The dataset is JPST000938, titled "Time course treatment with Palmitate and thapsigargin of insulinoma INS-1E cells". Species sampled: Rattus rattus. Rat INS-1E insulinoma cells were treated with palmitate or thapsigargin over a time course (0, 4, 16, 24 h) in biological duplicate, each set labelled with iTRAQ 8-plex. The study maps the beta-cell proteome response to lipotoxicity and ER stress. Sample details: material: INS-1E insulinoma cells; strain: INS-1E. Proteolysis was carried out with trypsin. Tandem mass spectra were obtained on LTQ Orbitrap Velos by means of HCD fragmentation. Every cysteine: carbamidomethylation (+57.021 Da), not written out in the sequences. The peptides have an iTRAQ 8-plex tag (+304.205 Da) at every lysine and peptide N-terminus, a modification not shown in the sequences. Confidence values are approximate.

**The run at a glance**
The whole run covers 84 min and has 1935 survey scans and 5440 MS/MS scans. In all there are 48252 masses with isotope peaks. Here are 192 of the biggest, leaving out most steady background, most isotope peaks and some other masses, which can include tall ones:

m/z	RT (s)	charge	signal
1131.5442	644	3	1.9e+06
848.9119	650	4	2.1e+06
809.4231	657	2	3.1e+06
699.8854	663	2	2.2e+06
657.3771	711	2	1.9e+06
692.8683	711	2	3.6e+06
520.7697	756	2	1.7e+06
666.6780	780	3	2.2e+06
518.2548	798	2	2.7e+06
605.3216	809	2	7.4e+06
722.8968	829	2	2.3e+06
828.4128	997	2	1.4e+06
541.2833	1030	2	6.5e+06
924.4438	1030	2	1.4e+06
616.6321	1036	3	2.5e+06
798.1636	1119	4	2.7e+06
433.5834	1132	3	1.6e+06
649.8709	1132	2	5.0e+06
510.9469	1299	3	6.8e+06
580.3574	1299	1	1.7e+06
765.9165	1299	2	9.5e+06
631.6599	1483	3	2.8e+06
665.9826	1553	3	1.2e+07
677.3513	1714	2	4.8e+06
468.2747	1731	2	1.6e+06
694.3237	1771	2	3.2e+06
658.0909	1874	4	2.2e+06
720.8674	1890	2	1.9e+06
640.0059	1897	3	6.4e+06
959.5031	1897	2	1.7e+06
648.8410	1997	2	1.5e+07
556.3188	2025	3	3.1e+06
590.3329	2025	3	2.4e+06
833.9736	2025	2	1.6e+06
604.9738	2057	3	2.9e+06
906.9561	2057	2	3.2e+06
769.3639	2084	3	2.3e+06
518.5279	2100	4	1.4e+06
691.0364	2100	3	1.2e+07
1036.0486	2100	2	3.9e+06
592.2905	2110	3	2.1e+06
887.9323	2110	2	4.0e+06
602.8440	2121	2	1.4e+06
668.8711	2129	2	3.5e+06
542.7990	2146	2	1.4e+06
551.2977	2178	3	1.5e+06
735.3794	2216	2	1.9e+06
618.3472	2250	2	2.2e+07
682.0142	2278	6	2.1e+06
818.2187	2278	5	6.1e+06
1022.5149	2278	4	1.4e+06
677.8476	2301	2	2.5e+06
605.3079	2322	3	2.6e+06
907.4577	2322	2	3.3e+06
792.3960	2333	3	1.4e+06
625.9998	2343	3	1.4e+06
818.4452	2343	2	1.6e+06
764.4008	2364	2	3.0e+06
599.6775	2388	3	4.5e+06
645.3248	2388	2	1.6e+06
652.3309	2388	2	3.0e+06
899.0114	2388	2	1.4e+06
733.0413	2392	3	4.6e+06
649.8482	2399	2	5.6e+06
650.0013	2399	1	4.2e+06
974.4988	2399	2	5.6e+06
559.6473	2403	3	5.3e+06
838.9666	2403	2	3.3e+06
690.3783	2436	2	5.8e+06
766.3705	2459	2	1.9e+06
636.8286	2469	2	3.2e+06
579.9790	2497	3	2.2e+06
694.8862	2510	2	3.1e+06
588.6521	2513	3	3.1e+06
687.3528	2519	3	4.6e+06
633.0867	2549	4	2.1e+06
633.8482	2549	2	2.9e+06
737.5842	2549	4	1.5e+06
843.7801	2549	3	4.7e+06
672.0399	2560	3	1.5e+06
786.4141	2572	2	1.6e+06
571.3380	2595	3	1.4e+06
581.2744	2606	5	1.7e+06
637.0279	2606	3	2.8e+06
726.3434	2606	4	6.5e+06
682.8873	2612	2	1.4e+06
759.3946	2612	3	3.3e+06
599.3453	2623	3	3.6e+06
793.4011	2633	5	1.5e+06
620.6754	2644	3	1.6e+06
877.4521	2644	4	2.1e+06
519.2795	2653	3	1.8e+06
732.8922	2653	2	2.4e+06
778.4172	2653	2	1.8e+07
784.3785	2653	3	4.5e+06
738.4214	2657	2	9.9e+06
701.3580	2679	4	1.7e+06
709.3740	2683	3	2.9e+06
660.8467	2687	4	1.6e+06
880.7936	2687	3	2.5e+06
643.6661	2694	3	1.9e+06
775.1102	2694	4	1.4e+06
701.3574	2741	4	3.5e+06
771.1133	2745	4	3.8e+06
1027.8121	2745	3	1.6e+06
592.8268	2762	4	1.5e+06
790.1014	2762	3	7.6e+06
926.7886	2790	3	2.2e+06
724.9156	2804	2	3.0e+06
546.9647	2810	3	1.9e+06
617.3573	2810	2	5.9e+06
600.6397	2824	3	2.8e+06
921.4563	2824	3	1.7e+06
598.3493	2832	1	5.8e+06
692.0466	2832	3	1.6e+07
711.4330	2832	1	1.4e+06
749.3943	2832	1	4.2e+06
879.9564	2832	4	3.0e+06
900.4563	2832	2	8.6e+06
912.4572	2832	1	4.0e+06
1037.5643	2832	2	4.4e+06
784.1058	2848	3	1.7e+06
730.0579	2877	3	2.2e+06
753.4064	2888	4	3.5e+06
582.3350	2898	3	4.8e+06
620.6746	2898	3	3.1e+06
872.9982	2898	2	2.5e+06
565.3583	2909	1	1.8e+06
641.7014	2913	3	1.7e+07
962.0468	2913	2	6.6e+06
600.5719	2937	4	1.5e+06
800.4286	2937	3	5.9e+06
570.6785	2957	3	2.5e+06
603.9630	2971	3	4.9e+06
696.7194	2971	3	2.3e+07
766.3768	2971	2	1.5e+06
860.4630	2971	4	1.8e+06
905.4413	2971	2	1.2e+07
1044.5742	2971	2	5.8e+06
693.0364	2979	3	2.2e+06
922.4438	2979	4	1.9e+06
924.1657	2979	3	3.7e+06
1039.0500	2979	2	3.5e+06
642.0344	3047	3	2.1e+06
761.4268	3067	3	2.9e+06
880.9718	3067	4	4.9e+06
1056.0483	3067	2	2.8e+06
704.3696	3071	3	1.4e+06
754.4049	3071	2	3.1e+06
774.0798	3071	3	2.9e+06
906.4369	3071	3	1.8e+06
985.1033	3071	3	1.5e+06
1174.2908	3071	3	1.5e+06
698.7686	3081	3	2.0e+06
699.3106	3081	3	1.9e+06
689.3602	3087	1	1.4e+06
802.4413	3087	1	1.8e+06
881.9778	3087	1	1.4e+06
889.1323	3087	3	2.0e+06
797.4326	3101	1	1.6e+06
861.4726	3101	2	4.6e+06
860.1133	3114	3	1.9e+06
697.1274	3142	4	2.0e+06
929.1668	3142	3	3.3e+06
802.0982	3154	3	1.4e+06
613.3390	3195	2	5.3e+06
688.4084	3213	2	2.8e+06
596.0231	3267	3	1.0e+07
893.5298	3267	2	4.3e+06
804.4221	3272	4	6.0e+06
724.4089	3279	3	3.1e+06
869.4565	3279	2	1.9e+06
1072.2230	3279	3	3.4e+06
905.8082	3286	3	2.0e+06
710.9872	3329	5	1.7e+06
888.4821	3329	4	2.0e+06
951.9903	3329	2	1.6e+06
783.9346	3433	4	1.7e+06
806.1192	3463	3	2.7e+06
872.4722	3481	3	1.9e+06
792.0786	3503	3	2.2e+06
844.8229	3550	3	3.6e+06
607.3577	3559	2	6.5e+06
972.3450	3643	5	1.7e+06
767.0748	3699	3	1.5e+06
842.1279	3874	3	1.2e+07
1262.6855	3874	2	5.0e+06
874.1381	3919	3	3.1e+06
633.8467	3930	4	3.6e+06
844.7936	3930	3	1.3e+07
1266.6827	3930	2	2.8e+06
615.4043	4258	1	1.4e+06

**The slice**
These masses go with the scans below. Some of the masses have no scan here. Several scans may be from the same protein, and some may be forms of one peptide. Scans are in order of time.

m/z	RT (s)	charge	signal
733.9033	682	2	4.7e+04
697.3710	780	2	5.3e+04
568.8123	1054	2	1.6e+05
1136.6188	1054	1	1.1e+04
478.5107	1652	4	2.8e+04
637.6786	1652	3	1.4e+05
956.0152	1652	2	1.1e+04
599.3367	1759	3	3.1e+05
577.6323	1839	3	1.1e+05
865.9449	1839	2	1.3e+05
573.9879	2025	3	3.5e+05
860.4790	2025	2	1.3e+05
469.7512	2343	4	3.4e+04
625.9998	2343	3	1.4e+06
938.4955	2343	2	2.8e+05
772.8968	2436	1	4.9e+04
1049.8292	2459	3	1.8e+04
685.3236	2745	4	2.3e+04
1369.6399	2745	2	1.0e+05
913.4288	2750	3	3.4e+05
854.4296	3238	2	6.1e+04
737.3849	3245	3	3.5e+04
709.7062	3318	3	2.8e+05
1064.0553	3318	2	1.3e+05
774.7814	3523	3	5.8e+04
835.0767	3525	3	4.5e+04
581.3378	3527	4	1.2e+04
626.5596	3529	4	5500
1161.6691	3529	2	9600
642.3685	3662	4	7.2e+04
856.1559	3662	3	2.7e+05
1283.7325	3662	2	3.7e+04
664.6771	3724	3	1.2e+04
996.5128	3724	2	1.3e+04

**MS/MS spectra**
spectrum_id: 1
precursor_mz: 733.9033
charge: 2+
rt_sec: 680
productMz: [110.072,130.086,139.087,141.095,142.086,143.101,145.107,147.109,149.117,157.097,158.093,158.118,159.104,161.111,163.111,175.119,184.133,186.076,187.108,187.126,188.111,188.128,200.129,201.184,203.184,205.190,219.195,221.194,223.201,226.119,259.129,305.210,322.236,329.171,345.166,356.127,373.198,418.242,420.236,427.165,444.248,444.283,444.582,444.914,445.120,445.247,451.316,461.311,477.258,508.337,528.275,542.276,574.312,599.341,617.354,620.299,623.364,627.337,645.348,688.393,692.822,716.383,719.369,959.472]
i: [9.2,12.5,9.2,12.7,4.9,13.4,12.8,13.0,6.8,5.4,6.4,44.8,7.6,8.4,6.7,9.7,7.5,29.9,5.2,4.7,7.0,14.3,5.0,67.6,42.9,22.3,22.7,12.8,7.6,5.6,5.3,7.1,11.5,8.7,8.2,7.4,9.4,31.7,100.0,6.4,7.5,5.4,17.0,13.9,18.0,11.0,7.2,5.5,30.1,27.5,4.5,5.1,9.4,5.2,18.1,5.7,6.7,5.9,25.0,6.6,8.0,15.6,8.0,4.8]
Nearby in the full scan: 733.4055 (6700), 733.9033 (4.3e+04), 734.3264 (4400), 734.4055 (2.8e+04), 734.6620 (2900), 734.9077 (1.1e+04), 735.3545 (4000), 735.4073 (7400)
Rank 1: DGPAAQDGK
How sure: confident, 99%
Ions assigned:
226.12,int(GPA)
305.21,cleaved tag
420.24,b1
451.32,y1
477.26,b2
508.34,y2
574.31,b3
617.35,a4
623.36,y3
627.34,b4-H2O
645.35,b4
688.39,a5
716.38,b5
959.47,b7

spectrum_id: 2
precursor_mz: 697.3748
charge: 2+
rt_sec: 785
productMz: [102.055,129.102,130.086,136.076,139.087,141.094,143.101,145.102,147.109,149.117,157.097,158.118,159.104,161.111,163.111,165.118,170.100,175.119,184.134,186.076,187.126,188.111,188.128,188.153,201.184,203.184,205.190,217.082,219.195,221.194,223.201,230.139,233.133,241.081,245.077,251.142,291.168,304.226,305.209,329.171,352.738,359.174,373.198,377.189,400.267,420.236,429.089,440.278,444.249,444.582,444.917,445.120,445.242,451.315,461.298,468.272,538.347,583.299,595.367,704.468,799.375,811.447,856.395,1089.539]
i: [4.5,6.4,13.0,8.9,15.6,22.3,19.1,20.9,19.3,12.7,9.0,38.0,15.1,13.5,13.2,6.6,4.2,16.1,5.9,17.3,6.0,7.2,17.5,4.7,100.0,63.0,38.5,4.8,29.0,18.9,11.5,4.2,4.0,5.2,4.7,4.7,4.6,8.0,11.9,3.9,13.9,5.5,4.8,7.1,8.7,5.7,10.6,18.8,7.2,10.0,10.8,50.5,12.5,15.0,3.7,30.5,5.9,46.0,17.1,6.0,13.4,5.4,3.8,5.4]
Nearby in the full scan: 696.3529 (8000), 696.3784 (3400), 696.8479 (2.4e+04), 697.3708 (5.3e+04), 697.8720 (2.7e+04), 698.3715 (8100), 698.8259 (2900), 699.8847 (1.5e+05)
Rank 1: YDTDGSK
How sure: confident, 99%
Ions assigned:
136.08,Imm-Y
305.21,cleaved tag
440.28,a1
451.32,y1
468.27,b1
538.35,y2
583.30,b2
595.37,y3
799.38,b4
811.45,y5
856.40,b5

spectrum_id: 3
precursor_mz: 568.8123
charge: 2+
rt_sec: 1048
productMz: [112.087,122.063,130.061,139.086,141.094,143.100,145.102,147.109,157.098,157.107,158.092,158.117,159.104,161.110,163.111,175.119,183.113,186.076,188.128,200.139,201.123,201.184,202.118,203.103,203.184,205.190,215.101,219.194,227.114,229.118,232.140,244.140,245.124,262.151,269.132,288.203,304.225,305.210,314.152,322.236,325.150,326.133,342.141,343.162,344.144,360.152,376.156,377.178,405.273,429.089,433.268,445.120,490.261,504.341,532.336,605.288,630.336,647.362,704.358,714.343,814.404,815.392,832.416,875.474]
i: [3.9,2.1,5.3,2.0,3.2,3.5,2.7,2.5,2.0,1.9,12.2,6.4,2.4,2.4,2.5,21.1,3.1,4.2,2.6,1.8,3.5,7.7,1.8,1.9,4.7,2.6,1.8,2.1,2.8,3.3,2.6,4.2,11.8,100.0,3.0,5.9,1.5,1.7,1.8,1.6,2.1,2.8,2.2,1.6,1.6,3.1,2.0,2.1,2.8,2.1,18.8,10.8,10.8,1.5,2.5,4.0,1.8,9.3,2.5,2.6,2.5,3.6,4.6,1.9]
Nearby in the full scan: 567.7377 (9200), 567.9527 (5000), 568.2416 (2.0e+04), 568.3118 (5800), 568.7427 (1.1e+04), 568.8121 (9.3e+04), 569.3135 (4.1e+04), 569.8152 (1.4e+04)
Rank 1: QVDLDSR
How sure: confident, 99%
Ions assigned:
112.09,Imm-R-NH3
157.11,y1-H2O
158.09,y1-NH3
175.12,y1
201.12,int(DL-CO)
215.10,int(VD)
229.12,int(DL)
244.14,y2-H2O
245.12,y2-NH3
262.15,y2
305.21,cleaved tag
344.14,int(DLD)
360.15,y3-NH3
377.18,y3
405.27,a1
433.27,b1
490.26,y4
504.34,a2
532.34,b2
605.29,y5
630.34,b3-NH3
647.36,b3
704.36,y6
875.47,b5

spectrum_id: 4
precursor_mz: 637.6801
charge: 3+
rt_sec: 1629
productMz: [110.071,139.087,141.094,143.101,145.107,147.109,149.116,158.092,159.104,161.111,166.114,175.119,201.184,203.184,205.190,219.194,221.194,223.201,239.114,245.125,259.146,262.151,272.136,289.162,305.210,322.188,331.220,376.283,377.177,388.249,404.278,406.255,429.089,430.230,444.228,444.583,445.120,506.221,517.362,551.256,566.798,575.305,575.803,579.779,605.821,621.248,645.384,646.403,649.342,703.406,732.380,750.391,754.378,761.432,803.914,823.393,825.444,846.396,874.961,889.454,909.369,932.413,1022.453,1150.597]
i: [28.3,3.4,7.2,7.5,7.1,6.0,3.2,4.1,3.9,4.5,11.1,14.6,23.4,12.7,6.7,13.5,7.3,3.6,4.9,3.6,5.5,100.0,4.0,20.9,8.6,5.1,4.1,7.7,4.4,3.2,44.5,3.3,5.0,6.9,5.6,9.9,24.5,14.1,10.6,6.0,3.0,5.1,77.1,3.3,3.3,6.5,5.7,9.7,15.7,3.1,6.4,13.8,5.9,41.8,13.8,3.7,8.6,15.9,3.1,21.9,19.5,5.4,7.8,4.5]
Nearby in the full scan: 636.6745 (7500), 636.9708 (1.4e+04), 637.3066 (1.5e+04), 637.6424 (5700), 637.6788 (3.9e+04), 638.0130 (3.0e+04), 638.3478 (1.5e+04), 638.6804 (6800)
Rank 1: VIEDPKDEDSR
How sure: confident, 99%
Ions assigned:
158.09,y1-NH3
175.12,y1
245.13,y2-NH3
262.15,y2
305.21,cleaved tag
376.28,a1
377.18,y3
404.28,b1
506.22,y4
517.36,b2
566.80,y7-H2O 2+
575.80,y7 2+
621.25,y5
645.38,int(DPK)
646.40,b3
703.41,b7 2+
754.38,y10 2+
761.43,b4
825.44,b9 2+
889.45,int(PKDED)
1150.60,y7

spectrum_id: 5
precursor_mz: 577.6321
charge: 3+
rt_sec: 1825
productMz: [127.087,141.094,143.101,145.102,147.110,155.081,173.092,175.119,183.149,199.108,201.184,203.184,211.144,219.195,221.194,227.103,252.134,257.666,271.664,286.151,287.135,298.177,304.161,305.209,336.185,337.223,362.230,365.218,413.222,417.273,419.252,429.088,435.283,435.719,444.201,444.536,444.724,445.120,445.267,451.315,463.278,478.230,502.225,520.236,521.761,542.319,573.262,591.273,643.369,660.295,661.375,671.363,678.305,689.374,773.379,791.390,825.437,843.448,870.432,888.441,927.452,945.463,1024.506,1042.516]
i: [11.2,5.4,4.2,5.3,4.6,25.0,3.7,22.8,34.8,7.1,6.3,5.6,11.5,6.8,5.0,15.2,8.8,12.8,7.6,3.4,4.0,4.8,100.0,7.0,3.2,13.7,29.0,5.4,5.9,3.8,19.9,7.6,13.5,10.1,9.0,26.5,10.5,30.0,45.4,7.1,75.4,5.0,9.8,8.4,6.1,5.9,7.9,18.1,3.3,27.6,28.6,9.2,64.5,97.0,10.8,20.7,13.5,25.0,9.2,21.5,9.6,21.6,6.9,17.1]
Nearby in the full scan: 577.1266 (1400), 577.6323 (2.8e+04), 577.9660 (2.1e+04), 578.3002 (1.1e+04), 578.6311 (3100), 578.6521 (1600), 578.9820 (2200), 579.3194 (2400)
Rank 1: GTPEPGPLSATDER
How sure: confident, 99%
Ions assigned:
127.09,int(PG-CO)
155.08,int(PG)
173.09,int(AT)
175.12,y1
183.15,int(PL-CO)
199.11,int(TP)
211.14,int(PL)
227.10,int(PE)
252.13,int(PGP)
286.15,y2-H2O
287.14,y2-NH3
298.18,int(PLS)
304.16,y2
305.21,cleaved tag
362.23,b1
365.22,int(PGPL)
435.28,a2
435.72,y8-H2O 2+
444.72,y8 2+
445.27,b2-H2O
463.28,b2
478.23,int(PEPGP)
502.23,y4-H2O
520.24,y4
521.76,y10 2+
542.32,b3-H2O
573.26,y5-H2O
591.27,y5
660.30,y6-H2O
661.38,a4
671.36,b4-H2O
678.31,y6
689.37,b4
773.38,y7-H2O
791.39,y7
825.44,b6-H2O
843.45,b6
870.43,y8-H2O
888.44,y8
927.45,y9-H2O
945.46,y9
1024.51,y10-H2O
1042.52,y10

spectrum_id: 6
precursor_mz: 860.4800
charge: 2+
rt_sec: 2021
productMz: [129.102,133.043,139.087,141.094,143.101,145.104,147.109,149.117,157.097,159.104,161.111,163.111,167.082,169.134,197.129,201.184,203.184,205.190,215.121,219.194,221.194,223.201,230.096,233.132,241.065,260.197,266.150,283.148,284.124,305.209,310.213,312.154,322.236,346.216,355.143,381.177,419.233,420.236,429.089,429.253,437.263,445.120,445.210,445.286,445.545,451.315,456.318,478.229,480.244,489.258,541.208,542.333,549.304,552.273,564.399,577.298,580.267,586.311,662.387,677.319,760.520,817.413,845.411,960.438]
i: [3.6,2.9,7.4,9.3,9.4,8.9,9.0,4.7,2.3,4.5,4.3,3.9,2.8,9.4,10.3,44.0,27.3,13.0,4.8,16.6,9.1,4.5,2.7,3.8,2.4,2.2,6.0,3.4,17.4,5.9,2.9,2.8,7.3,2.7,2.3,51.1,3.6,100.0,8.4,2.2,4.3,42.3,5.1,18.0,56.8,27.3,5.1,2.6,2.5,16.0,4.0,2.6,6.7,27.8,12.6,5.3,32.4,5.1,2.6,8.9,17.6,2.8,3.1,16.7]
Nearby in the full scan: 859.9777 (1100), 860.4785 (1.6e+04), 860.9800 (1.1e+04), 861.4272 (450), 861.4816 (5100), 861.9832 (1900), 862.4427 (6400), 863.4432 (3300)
Rank 1: DCPPADPVIK
How sure: confident, 99%
Ions assigned:
133.04,Imm-C(cam)
266.15,int(PPA)
284.12,int(PAD)
305.21,cleaved tag
310.21,int(PVI)
312.15,int(DPV)
355.14,int(CPP)
381.18,int(PPAD)
420.24,b1
451.32,y1
478.23,int(PPADP)
480.24,int(PADPV)
552.27,a2
564.40,y2
577.30,int(PPADPV)
580.27,b2
677.32,b3
760.52,y4
817.41,a5
845.41,b5
960.44,b6

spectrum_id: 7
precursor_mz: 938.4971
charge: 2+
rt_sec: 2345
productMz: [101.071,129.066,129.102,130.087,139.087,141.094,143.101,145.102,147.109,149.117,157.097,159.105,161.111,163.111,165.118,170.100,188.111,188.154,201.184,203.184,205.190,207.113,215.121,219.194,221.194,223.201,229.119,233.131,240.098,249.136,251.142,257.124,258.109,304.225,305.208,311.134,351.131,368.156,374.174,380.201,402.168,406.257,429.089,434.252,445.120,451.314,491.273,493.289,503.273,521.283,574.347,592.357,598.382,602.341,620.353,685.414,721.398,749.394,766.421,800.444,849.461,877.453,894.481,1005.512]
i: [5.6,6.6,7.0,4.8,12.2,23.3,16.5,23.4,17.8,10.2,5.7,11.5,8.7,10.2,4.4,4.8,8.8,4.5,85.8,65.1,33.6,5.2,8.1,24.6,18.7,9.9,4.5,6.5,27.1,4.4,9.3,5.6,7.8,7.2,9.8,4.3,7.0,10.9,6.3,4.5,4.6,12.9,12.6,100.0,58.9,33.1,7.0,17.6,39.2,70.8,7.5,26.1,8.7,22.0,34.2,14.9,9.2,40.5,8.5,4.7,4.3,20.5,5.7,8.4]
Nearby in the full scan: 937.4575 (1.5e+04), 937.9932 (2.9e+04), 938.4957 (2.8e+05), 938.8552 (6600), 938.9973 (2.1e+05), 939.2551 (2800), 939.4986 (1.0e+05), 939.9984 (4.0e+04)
Rank 1: ESVEQQADSFK
How sure: confident, 99%
Ions assigned:
101.07,Imm-Q
229.12,int(VE)
240.10,int(EQ-H2O)
257.12,int(QQ)
258.11,int(EQ)
305.21,cleaved tag
406.26,a1
434.25,b1
451.31,y1
491.27,y6-H2O 2+
493.29,a2
503.27,b2-H2O
521.28,b2
592.36,a3
598.38,y2
602.34,b3-H2O
620.35,b3
685.41,y3
721.40,a4
749.39,b4
800.44,y4
849.46,a5
877.45,b5
1005.51,b6

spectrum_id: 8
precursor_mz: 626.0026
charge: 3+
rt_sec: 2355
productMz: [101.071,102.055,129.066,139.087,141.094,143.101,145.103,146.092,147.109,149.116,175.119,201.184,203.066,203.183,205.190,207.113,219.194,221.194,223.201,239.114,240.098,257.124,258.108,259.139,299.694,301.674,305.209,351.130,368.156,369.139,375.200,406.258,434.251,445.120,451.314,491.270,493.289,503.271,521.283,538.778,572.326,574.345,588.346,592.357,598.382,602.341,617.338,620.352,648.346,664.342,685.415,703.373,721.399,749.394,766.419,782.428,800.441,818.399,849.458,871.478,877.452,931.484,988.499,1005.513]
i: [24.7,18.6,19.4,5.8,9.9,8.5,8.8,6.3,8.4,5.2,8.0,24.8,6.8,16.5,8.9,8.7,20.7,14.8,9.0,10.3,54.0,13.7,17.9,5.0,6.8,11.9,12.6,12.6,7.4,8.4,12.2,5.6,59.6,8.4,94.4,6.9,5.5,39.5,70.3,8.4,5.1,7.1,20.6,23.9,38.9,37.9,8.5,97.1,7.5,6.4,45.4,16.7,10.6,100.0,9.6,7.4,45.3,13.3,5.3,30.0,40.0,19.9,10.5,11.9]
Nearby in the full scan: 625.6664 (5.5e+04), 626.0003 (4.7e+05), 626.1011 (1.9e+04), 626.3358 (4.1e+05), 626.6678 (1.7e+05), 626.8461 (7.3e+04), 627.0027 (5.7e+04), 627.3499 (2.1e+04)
The same neutral mass as scan 7, in a different charge state and at about the same time. Recurring here: that scan's b3, b4, b5, b6, y1, y2, y3 and y4.
Rank 1: ESVEQQADSFK
How sure: confident, 99%
Ions assigned:
101.07,Imm-Q
102.06,Imm-E
203.07,int(DS)
240.10,int(EQ-H2O)
257.12,int(QQ)
258.11,int(EQ)
299.69,y2 2+
305.21,cleaved tag
406.26,a1
434.25,b1
451.31,y1
491.27,y6-H2O 2+
493.29,a2
503.27,b2-H2O
521.28,b2
592.36,a3
598.38,y2
602.34,b3-H2O
620.35,b3
685.42,y3
721.40,a4
749.39,b4
782.43,y4-H2O
800.44,y4
849.46,a5
871.48,y5
877.45,b5
1005.51,b6

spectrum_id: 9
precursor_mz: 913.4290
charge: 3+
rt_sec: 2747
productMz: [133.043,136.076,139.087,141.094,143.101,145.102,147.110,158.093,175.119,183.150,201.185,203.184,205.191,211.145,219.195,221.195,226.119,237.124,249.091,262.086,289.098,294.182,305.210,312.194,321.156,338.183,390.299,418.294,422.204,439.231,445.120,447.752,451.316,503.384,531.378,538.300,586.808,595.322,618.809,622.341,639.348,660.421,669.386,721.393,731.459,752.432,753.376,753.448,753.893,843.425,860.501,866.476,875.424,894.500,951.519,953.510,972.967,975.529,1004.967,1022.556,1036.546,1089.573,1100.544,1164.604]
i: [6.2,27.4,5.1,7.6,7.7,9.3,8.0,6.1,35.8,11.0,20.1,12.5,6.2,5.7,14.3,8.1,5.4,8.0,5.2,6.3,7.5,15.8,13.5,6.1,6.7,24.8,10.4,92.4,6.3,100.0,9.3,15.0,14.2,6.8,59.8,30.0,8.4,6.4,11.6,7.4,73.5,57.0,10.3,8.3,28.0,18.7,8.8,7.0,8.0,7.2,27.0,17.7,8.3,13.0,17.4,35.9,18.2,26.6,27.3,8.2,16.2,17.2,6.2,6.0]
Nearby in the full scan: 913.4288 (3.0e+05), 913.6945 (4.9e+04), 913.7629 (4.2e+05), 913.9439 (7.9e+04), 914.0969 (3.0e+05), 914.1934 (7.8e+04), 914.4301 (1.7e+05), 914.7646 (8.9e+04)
Rank 1: LIEAEDNM[Oxidation]NCQM[Oxidation]SNITVTYR
How sure: confident, 99%
Ions assigned:
133.04,Imm-C(cam)
136.08,Imm-Y
158.09,y1-NH3
175.12,y1
262.09,int(NM[Oxidation])
289.10,int(CQ)
305.21,cleaved tag
321.16,y2-NH3
338.18,y2
390.30,a1
418.29,b1
422.20,y3-NH3
439.23,y3
503.38,a2
531.38,b2
538.30,y4
639.35,y5
660.42,b3
731.46,b4
752.43,y6
753.45,y6 iso1
860.50,b5
866.48,y7
953.51,y8
975.53,b6
1036.55,y9-CH4SO
1089.57,b7
1100.54,y9
1164.60,y10-CH4SO

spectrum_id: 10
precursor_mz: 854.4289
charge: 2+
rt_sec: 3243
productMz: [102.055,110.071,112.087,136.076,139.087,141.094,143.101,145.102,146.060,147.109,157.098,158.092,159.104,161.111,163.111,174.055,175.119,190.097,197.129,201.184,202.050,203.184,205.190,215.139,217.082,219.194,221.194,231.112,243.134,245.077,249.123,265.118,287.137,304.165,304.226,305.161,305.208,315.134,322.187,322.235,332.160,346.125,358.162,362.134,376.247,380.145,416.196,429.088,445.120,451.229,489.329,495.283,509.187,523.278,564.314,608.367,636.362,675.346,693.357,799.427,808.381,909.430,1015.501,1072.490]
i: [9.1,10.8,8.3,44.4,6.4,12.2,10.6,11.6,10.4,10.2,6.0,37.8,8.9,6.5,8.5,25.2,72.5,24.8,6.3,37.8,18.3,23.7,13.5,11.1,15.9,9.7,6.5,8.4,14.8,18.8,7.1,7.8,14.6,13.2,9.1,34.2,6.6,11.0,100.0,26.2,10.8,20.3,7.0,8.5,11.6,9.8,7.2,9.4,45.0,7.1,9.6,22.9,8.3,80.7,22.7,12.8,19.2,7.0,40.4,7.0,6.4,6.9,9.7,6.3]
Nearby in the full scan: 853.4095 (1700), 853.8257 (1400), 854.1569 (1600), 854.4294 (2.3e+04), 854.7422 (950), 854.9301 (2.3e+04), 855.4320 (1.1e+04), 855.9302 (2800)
Rank 1: W[Dioxidation]IYTDELEFR
How sure: fairly confident, 90%
Ions assigned:
102.06,Imm-E
112.09,Imm-R-NH3
136.08,Imm-Y
158.09,y1-NH3
175.12,y1
215.14,int(EL-CO)
217.08,int(TD)
243.13,int(EL)
245.08,int(DE)
265.12,int(YT)
305.16,y2-NH3
305.21,cleaved tag
322.19,y2
346.13,int(TDE)
358.16,int(DEL)
362.13,int(YTD-H2O)
380.15,int(YTD)
451.23,y3
495.28,a1
509.19,int(YTDE)
523.28,b1
564.31,y4
608.37,a2
636.36,b2
675.35,y5-H2O
693.36,y5
799.43,b3
808.38,y6
909.43,y7
1015.50,b5
1072.49,y8

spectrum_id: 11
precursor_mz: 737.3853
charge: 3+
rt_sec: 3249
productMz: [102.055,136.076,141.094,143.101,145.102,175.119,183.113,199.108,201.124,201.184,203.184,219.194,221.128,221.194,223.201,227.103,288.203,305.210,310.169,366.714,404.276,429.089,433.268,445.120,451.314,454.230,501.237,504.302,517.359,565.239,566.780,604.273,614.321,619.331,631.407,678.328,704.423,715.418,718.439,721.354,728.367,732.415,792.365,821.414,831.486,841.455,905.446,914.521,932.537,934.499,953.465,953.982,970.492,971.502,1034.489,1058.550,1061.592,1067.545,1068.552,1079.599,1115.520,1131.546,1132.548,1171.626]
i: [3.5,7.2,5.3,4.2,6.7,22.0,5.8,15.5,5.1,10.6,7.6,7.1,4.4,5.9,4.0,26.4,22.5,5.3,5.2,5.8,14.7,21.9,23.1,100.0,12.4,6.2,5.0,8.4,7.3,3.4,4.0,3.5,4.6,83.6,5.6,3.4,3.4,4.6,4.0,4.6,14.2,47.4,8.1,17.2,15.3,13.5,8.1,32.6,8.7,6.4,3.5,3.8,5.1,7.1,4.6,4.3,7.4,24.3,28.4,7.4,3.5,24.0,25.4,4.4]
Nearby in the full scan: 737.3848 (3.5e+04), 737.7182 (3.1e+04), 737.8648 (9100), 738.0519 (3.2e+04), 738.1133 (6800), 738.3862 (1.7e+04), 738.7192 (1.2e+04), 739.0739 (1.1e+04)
Rank 1: QADIVTFPEINLM[Oxidation]NER
How sure: confident, 99%
Ions assigned:
102.06,Imm-E
175.12,y1
305.21,cleaved tag
433.27,b1
454.23,int(PEIN)
501.24,y4-CH4SO
504.30,b2
565.24,y4
614.32,y5-CH4SO
619.33,b3
678.33,y5
704.42,a4
728.37,y6-CH4SO
732.42,b4
792.37,y6
831.49,b5
841.46,y7-CH4SO
905.45,y7
914.52,b6-H2O
932.54,b6
970.49,y8-CH4SO
1034.49,y8
1061.59,b7-H2O
1067.55,y9-CH4SO
1068.55,y9-CH4SO iso1
1079.60,b7
1131.55,y9
1132.55,y9 iso1

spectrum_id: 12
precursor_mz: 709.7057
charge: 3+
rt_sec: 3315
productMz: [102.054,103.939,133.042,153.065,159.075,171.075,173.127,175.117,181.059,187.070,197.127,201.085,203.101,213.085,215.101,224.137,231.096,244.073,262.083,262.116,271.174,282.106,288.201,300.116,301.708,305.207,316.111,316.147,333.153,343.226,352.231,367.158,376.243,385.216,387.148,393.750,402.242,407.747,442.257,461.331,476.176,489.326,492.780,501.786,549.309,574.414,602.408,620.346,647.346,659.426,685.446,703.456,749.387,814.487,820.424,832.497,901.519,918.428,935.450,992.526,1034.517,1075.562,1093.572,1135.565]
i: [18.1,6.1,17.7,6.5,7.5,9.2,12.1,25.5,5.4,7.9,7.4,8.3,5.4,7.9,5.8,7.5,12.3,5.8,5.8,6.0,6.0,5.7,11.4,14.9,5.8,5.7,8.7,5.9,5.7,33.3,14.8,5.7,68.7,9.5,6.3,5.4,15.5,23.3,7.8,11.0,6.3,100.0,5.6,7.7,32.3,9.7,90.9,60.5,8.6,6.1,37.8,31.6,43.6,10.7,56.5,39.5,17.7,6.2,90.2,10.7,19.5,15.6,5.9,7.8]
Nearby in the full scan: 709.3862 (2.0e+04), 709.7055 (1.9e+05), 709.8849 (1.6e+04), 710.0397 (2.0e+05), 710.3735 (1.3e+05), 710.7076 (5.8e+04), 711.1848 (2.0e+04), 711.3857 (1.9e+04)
Rank 1: ALLTECTVDAEAFNLR
How sure: confident, 99%
Ions assigned:
102.05,Imm-E
133.04,Imm-C(cam)
159.08,int(DA-CO)
175.12,y1
187.07,int(DA)
201.09,int(AE)
203.10,int(TE-CO)
213.09,int(TE-H2O)
215.10,int(VD)
231.10,int(TE)
244.07,int(CT-H2O)
262.08,int(CT)
262.12,int(FN)
271.17,y2-NH3
288.20,y2
305.21,cleaved tag
316.11,int(DAE)
316.15,int(TVD)
333.15,int(AFN)
376.24,b1
385.22,y3-NH3
387.15,int(DAEA)
402.24,y3
461.33,a2
476.18,int(CTVD)
489.33,b2
549.31,y4
574.41,a3
602.41,b3
620.35,y5
685.45,b4-H2O
703.46,b4
749.39,y6
814.49,b5-H2O
820.42,y7
832.50,b5
918.43,y8-NH3
935.45,y8
992.53,b6
1034.52,y9
1075.56,b7-H2O
1093.57,b7
1135.57,y10

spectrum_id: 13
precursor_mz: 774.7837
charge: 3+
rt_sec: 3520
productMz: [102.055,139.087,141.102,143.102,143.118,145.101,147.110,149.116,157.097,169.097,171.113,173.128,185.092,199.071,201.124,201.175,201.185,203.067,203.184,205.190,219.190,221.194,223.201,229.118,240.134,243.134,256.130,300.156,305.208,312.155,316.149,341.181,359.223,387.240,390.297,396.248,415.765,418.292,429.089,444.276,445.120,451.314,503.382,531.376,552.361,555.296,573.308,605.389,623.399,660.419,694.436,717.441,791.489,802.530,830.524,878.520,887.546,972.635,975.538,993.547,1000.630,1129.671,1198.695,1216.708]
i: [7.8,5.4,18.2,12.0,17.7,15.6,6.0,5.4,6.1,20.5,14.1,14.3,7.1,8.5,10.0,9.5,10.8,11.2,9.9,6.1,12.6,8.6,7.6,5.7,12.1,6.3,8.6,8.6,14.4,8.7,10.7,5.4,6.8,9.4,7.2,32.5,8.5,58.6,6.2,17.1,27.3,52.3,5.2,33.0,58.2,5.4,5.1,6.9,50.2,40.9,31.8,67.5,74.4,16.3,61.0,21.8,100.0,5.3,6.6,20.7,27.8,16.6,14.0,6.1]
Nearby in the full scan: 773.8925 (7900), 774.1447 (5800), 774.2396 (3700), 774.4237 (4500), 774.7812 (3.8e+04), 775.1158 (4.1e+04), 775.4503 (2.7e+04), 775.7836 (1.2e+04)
Rank 1: LLEGIGLESLDSPAATK
How sure: confident, 99%
Ions assigned:
102.06,Imm-E
141.10,int(PA-CO)
143.12,int(GI-CO)
157.10,int(SP-CO)
169.10,int(PA)
171.11,int(GI)
173.13,int(SL-CO)
185.09,int(SP)
201.12,int(SL)
203.07,int(DS)
229.12,int(LD)
240.13,int(PAA)
243.13,int(LE)
256.13,int(SPA)
300.16,int(LEG)
305.21,cleaved tag
316.15,int(SLD)
341.18,int(PAAT)
387.24,y5-H2O 2+
390.30,a1
396.25,y5 2+
418.29,b1
451.31,y1
503.38,a2
531.38,b2
552.36,y2
605.39,y3-H2O
623.40,y3
660.42,b3
694.44,y4
717.44,b4
791.49,y5
802.53,a5
830.52,b5
878.52,y6
887.55,b6
972.64,a7
975.54,y7-H2O
993.55,y7
1000.63,b7
1129.67,b8
1198.70,b9-H2O
1216.71,b9

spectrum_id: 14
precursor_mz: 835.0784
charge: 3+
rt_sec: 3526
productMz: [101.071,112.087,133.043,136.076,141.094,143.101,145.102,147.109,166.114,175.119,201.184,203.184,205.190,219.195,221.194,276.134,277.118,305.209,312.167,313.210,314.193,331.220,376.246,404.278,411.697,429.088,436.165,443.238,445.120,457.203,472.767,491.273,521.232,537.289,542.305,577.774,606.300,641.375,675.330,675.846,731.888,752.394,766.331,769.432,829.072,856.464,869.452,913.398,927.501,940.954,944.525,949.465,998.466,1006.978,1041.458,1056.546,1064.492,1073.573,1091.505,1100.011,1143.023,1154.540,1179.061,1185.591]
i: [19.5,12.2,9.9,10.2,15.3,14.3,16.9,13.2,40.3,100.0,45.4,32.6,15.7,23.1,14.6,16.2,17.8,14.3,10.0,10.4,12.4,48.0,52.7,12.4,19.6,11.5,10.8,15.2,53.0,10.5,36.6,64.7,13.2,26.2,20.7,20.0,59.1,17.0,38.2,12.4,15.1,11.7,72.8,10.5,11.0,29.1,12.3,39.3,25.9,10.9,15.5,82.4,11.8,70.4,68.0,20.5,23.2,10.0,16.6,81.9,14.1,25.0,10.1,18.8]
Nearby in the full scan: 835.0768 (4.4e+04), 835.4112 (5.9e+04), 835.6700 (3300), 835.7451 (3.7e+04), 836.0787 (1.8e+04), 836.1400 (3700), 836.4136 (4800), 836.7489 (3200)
Rank 1: ADDCFQLFEEASQVVERR
How sure: confident, 99%
Ions assigned:
101.07,Imm-Q
112.09,Imm-R-NH3
133.04,Imm-C(cam)
166.11,y2 2+
175.12,y1
276.13,int(FQ)
277.12,int(FE)
305.21,cleaved tag
313.21,y2-H2O
314.19,y2-NH3
331.22,y2
376.25,b1
436.17,int(CFQ)
443.24,y3-NH3
472.77,y8 2+
491.27,b2
537.29,y9 2+
542.31,y4-NH3
606.30,b3
641.38,y5-NH3
731.89,y12 2+
766.33,b4
769.43,y6-NH3
829.07,parent-H2O 3+
856.46,y7-NH3
869.45,y14 2+
913.40,b5
927.50,y8-NH3
940.95,y15-NH3 2+
944.53,y8
949.47,y15 2+
998.47,y16-NH3 2+
1006.98,y16 2+
1041.46,b6
1056.55,y9-NH3
1064.49,y17 2+
1073.57,y9
1154.54,b7
1185.59,y10-NH3

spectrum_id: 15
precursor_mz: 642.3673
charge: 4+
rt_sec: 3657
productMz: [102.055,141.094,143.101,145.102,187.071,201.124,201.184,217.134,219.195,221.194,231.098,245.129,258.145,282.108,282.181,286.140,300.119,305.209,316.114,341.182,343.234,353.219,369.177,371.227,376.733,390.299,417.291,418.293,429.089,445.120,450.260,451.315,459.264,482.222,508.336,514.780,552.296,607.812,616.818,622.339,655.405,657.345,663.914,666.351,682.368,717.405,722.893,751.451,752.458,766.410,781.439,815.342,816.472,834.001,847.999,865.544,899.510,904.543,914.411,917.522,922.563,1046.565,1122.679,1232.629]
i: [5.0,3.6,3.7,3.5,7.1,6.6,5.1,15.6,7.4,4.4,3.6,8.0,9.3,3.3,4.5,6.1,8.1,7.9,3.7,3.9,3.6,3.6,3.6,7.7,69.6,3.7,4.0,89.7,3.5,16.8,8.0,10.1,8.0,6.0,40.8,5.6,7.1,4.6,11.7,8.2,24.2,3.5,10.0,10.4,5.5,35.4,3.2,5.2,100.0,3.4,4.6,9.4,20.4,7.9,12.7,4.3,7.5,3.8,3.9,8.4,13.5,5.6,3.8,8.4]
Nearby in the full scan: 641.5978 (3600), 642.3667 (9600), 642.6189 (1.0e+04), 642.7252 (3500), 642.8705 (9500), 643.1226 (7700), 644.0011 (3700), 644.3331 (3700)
Rank 1: LPSDVTEGEVISLGLPFGK
How sure: confident, 99%
Ions assigned:
102.06,Imm-E
187.07,int(EG)
201.12,int(VT)
217.13,int(PF-CO)
231.10,int(TE)
245.13,int(PF)
258.15,int(SLG)
282.11,int(PSD-H2O)
286.14,int(GEV)
300.12,int(PSD)
305.21,cleaved tag
316.11,int(EGE)
371.23,int(ISLG)
376.73,y4 2+
390.30,a1
418.29,b1
451.32,y1
508.34,y2
655.41,y3
717.41,b4
752.46,y4
816.47,b5
865.54,y5
899.51,b6-H2O
917.52,b6
922.56,y6
1046.57,b7
1122.68,y8
1232.63,b9

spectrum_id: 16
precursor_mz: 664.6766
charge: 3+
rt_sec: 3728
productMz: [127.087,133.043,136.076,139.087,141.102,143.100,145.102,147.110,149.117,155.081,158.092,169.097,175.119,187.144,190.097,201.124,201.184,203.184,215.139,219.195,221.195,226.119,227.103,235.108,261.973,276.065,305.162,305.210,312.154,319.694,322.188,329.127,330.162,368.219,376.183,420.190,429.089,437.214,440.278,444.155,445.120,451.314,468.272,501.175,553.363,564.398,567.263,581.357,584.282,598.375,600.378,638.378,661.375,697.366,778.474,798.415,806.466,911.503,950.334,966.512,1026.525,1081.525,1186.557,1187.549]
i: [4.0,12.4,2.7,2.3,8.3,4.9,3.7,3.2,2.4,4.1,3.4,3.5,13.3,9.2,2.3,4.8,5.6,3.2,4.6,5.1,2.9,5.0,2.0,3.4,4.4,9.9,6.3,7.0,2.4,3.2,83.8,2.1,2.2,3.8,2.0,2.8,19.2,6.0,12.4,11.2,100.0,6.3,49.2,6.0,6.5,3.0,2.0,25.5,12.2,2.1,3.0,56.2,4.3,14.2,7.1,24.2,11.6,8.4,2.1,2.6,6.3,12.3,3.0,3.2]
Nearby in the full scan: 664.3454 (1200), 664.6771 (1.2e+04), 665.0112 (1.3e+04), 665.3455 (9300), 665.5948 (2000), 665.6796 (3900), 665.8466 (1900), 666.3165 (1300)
Rank 1: YLGPACDLTLFDFR
How sure: confident, 99%
Ions assigned:
127.09,int(GP-CO)
133.04,Imm-C(cam)
136.08,Imm-Y
141.10,int(PA-CO)
155.08,int(GP)
158.09,y1-NH3
169.10,int(PA)
175.12,y1
187.14,int(LT-CO)
215.14,int(LT)
226.12,int(GPA)
276.07,int(CD)
305.16,y2-NH3
305.21,cleaved tag
312.15,int(DLT-H2O)
322.19,y2
329.13,int(PAC)
330.16,int(DLT)
376.18,int(LFD)
420.19,y3-NH3
437.21,y3
440.28,a1
444.16,int(PACD)
468.27,b1
553.36,a2
581.36,b2
584.28,y4
638.38,b3
697.37,y5
778.47,a5
798.42,y6
806.47,b5
911.50,y7
1026.53,y8
1081.53,b7
1186.56,y9
1187.55,y9 iso1

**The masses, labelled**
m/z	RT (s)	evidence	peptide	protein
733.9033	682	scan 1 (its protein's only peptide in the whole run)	DGPAAQDGK	Magi3 (or a close relative) (rests on one peptide)
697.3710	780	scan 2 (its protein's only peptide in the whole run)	YDTDGSK	Actr3 (rests on one peptide)
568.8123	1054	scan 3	QVDLDSR	Mycbp2
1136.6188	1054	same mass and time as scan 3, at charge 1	QVDLDSR	Mycbp2
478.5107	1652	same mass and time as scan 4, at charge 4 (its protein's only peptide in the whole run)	VIEDPKDEDSR	Trmt5 (rests on one peptide)
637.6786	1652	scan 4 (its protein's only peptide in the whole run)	VIEDPKDEDSR	Trmt5 (rests on one peptide)
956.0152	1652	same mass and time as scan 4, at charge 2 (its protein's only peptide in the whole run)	VIEDPKDEDSR	Trmt5 (rests on one peptide)
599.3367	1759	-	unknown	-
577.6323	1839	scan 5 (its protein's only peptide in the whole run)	GTPEPGPLSATDER	Dnpep (rests on one peptide)
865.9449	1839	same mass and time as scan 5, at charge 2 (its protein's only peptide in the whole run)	GTPEPGPLSATDER	Dnpep (rests on one peptide)
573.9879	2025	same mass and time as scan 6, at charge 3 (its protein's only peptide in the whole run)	DCPPADPVIK	Gstt1 (rests on one peptide)
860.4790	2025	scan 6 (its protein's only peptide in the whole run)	DCPPADPVIK	Gstt1 (rests on one peptide)
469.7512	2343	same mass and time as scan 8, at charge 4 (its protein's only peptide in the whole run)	ESVEQQADSFK	Opa1 (rests on one peptide)
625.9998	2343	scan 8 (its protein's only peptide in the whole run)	ESVEQQADSFK	Opa1 (rests on one peptide)
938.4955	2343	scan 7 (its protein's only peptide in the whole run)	ESVEQQADSFK	Opa1 (rests on one peptide)
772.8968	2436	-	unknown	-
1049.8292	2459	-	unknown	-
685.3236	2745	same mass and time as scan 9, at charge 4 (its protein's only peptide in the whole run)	LIEAEDNM[Oxidation]NCQM[Oxidation]SNITVTYR	Snrpd3 (rests on one peptide)
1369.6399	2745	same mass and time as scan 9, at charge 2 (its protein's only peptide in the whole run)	LIEAEDNM[Oxidation]NCQM[Oxidation]SNITVTYR	Snrpd3 (rests on one peptide)
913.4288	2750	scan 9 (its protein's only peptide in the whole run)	LIEAEDNM[Oxidation]NCQM[Oxidation]SNITVTYR	Snrpd3 (rests on one peptide)
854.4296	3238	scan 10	W[Dioxidation]IYTDELEFR	Ankfy1
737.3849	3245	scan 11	QADIVTFPEINLM[Oxidation]NER	Syne1
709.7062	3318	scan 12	ALLTECTVDAEAFNLR	Ankfy1
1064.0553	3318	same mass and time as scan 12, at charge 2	ALLTECTVDAEAFNLR	Ankfy1
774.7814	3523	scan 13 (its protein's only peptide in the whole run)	LLEGIGLESLDSPAATK	Dnajc13 (rests on one peptide)
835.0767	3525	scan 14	ADDCFQLFEEASQVVERR	Syne1
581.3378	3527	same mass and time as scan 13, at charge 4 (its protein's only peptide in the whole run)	LLEGIGLESLDSPAATK	Dnajc13 (rests on one peptide)
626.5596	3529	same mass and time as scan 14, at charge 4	ADDCFQLFEEASQVVERR	Syne1
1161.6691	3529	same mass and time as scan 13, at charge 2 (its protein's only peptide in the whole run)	LLEGIGLESLDSPAATK	Dnajc13 (rests on one peptide)
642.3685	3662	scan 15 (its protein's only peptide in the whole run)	LPSDVTEGEVISLGLPFGK	Ptbp1 (rests on one peptide)
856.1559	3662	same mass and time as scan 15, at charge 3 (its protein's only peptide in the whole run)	LPSDVTEGEVISLGLPFGK	Ptbp1 (rests on one peptide)
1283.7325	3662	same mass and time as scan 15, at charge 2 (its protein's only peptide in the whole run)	LPSDVTEGEVISLGLPFGK	Ptbp1 (rests on one peptide)
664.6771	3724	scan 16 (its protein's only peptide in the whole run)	YLGPACDLTLFDFR	Cfap53 (rests on one peptide)
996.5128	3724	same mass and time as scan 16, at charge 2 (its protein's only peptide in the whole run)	YLGPACDLTLFDFR	Cfap53 (rests on one peptide)

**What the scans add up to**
- Scans 10 and 12: 2 peptides of Rabankyrin-5 (Ankfy1, D4A1J6, Rattus norvegicus). These scans cover residues 120-129 and 990-1005 of its 1169 residues.
- Scans 11 and 14: 2 peptides of Spectrin repeat containing nuclear envelope protein 1 (Syne1, A0ABK0LEP2, Rattus norvegicus). These scans cover residues 1834-1851 and 4568-4583 of its 8820 residues.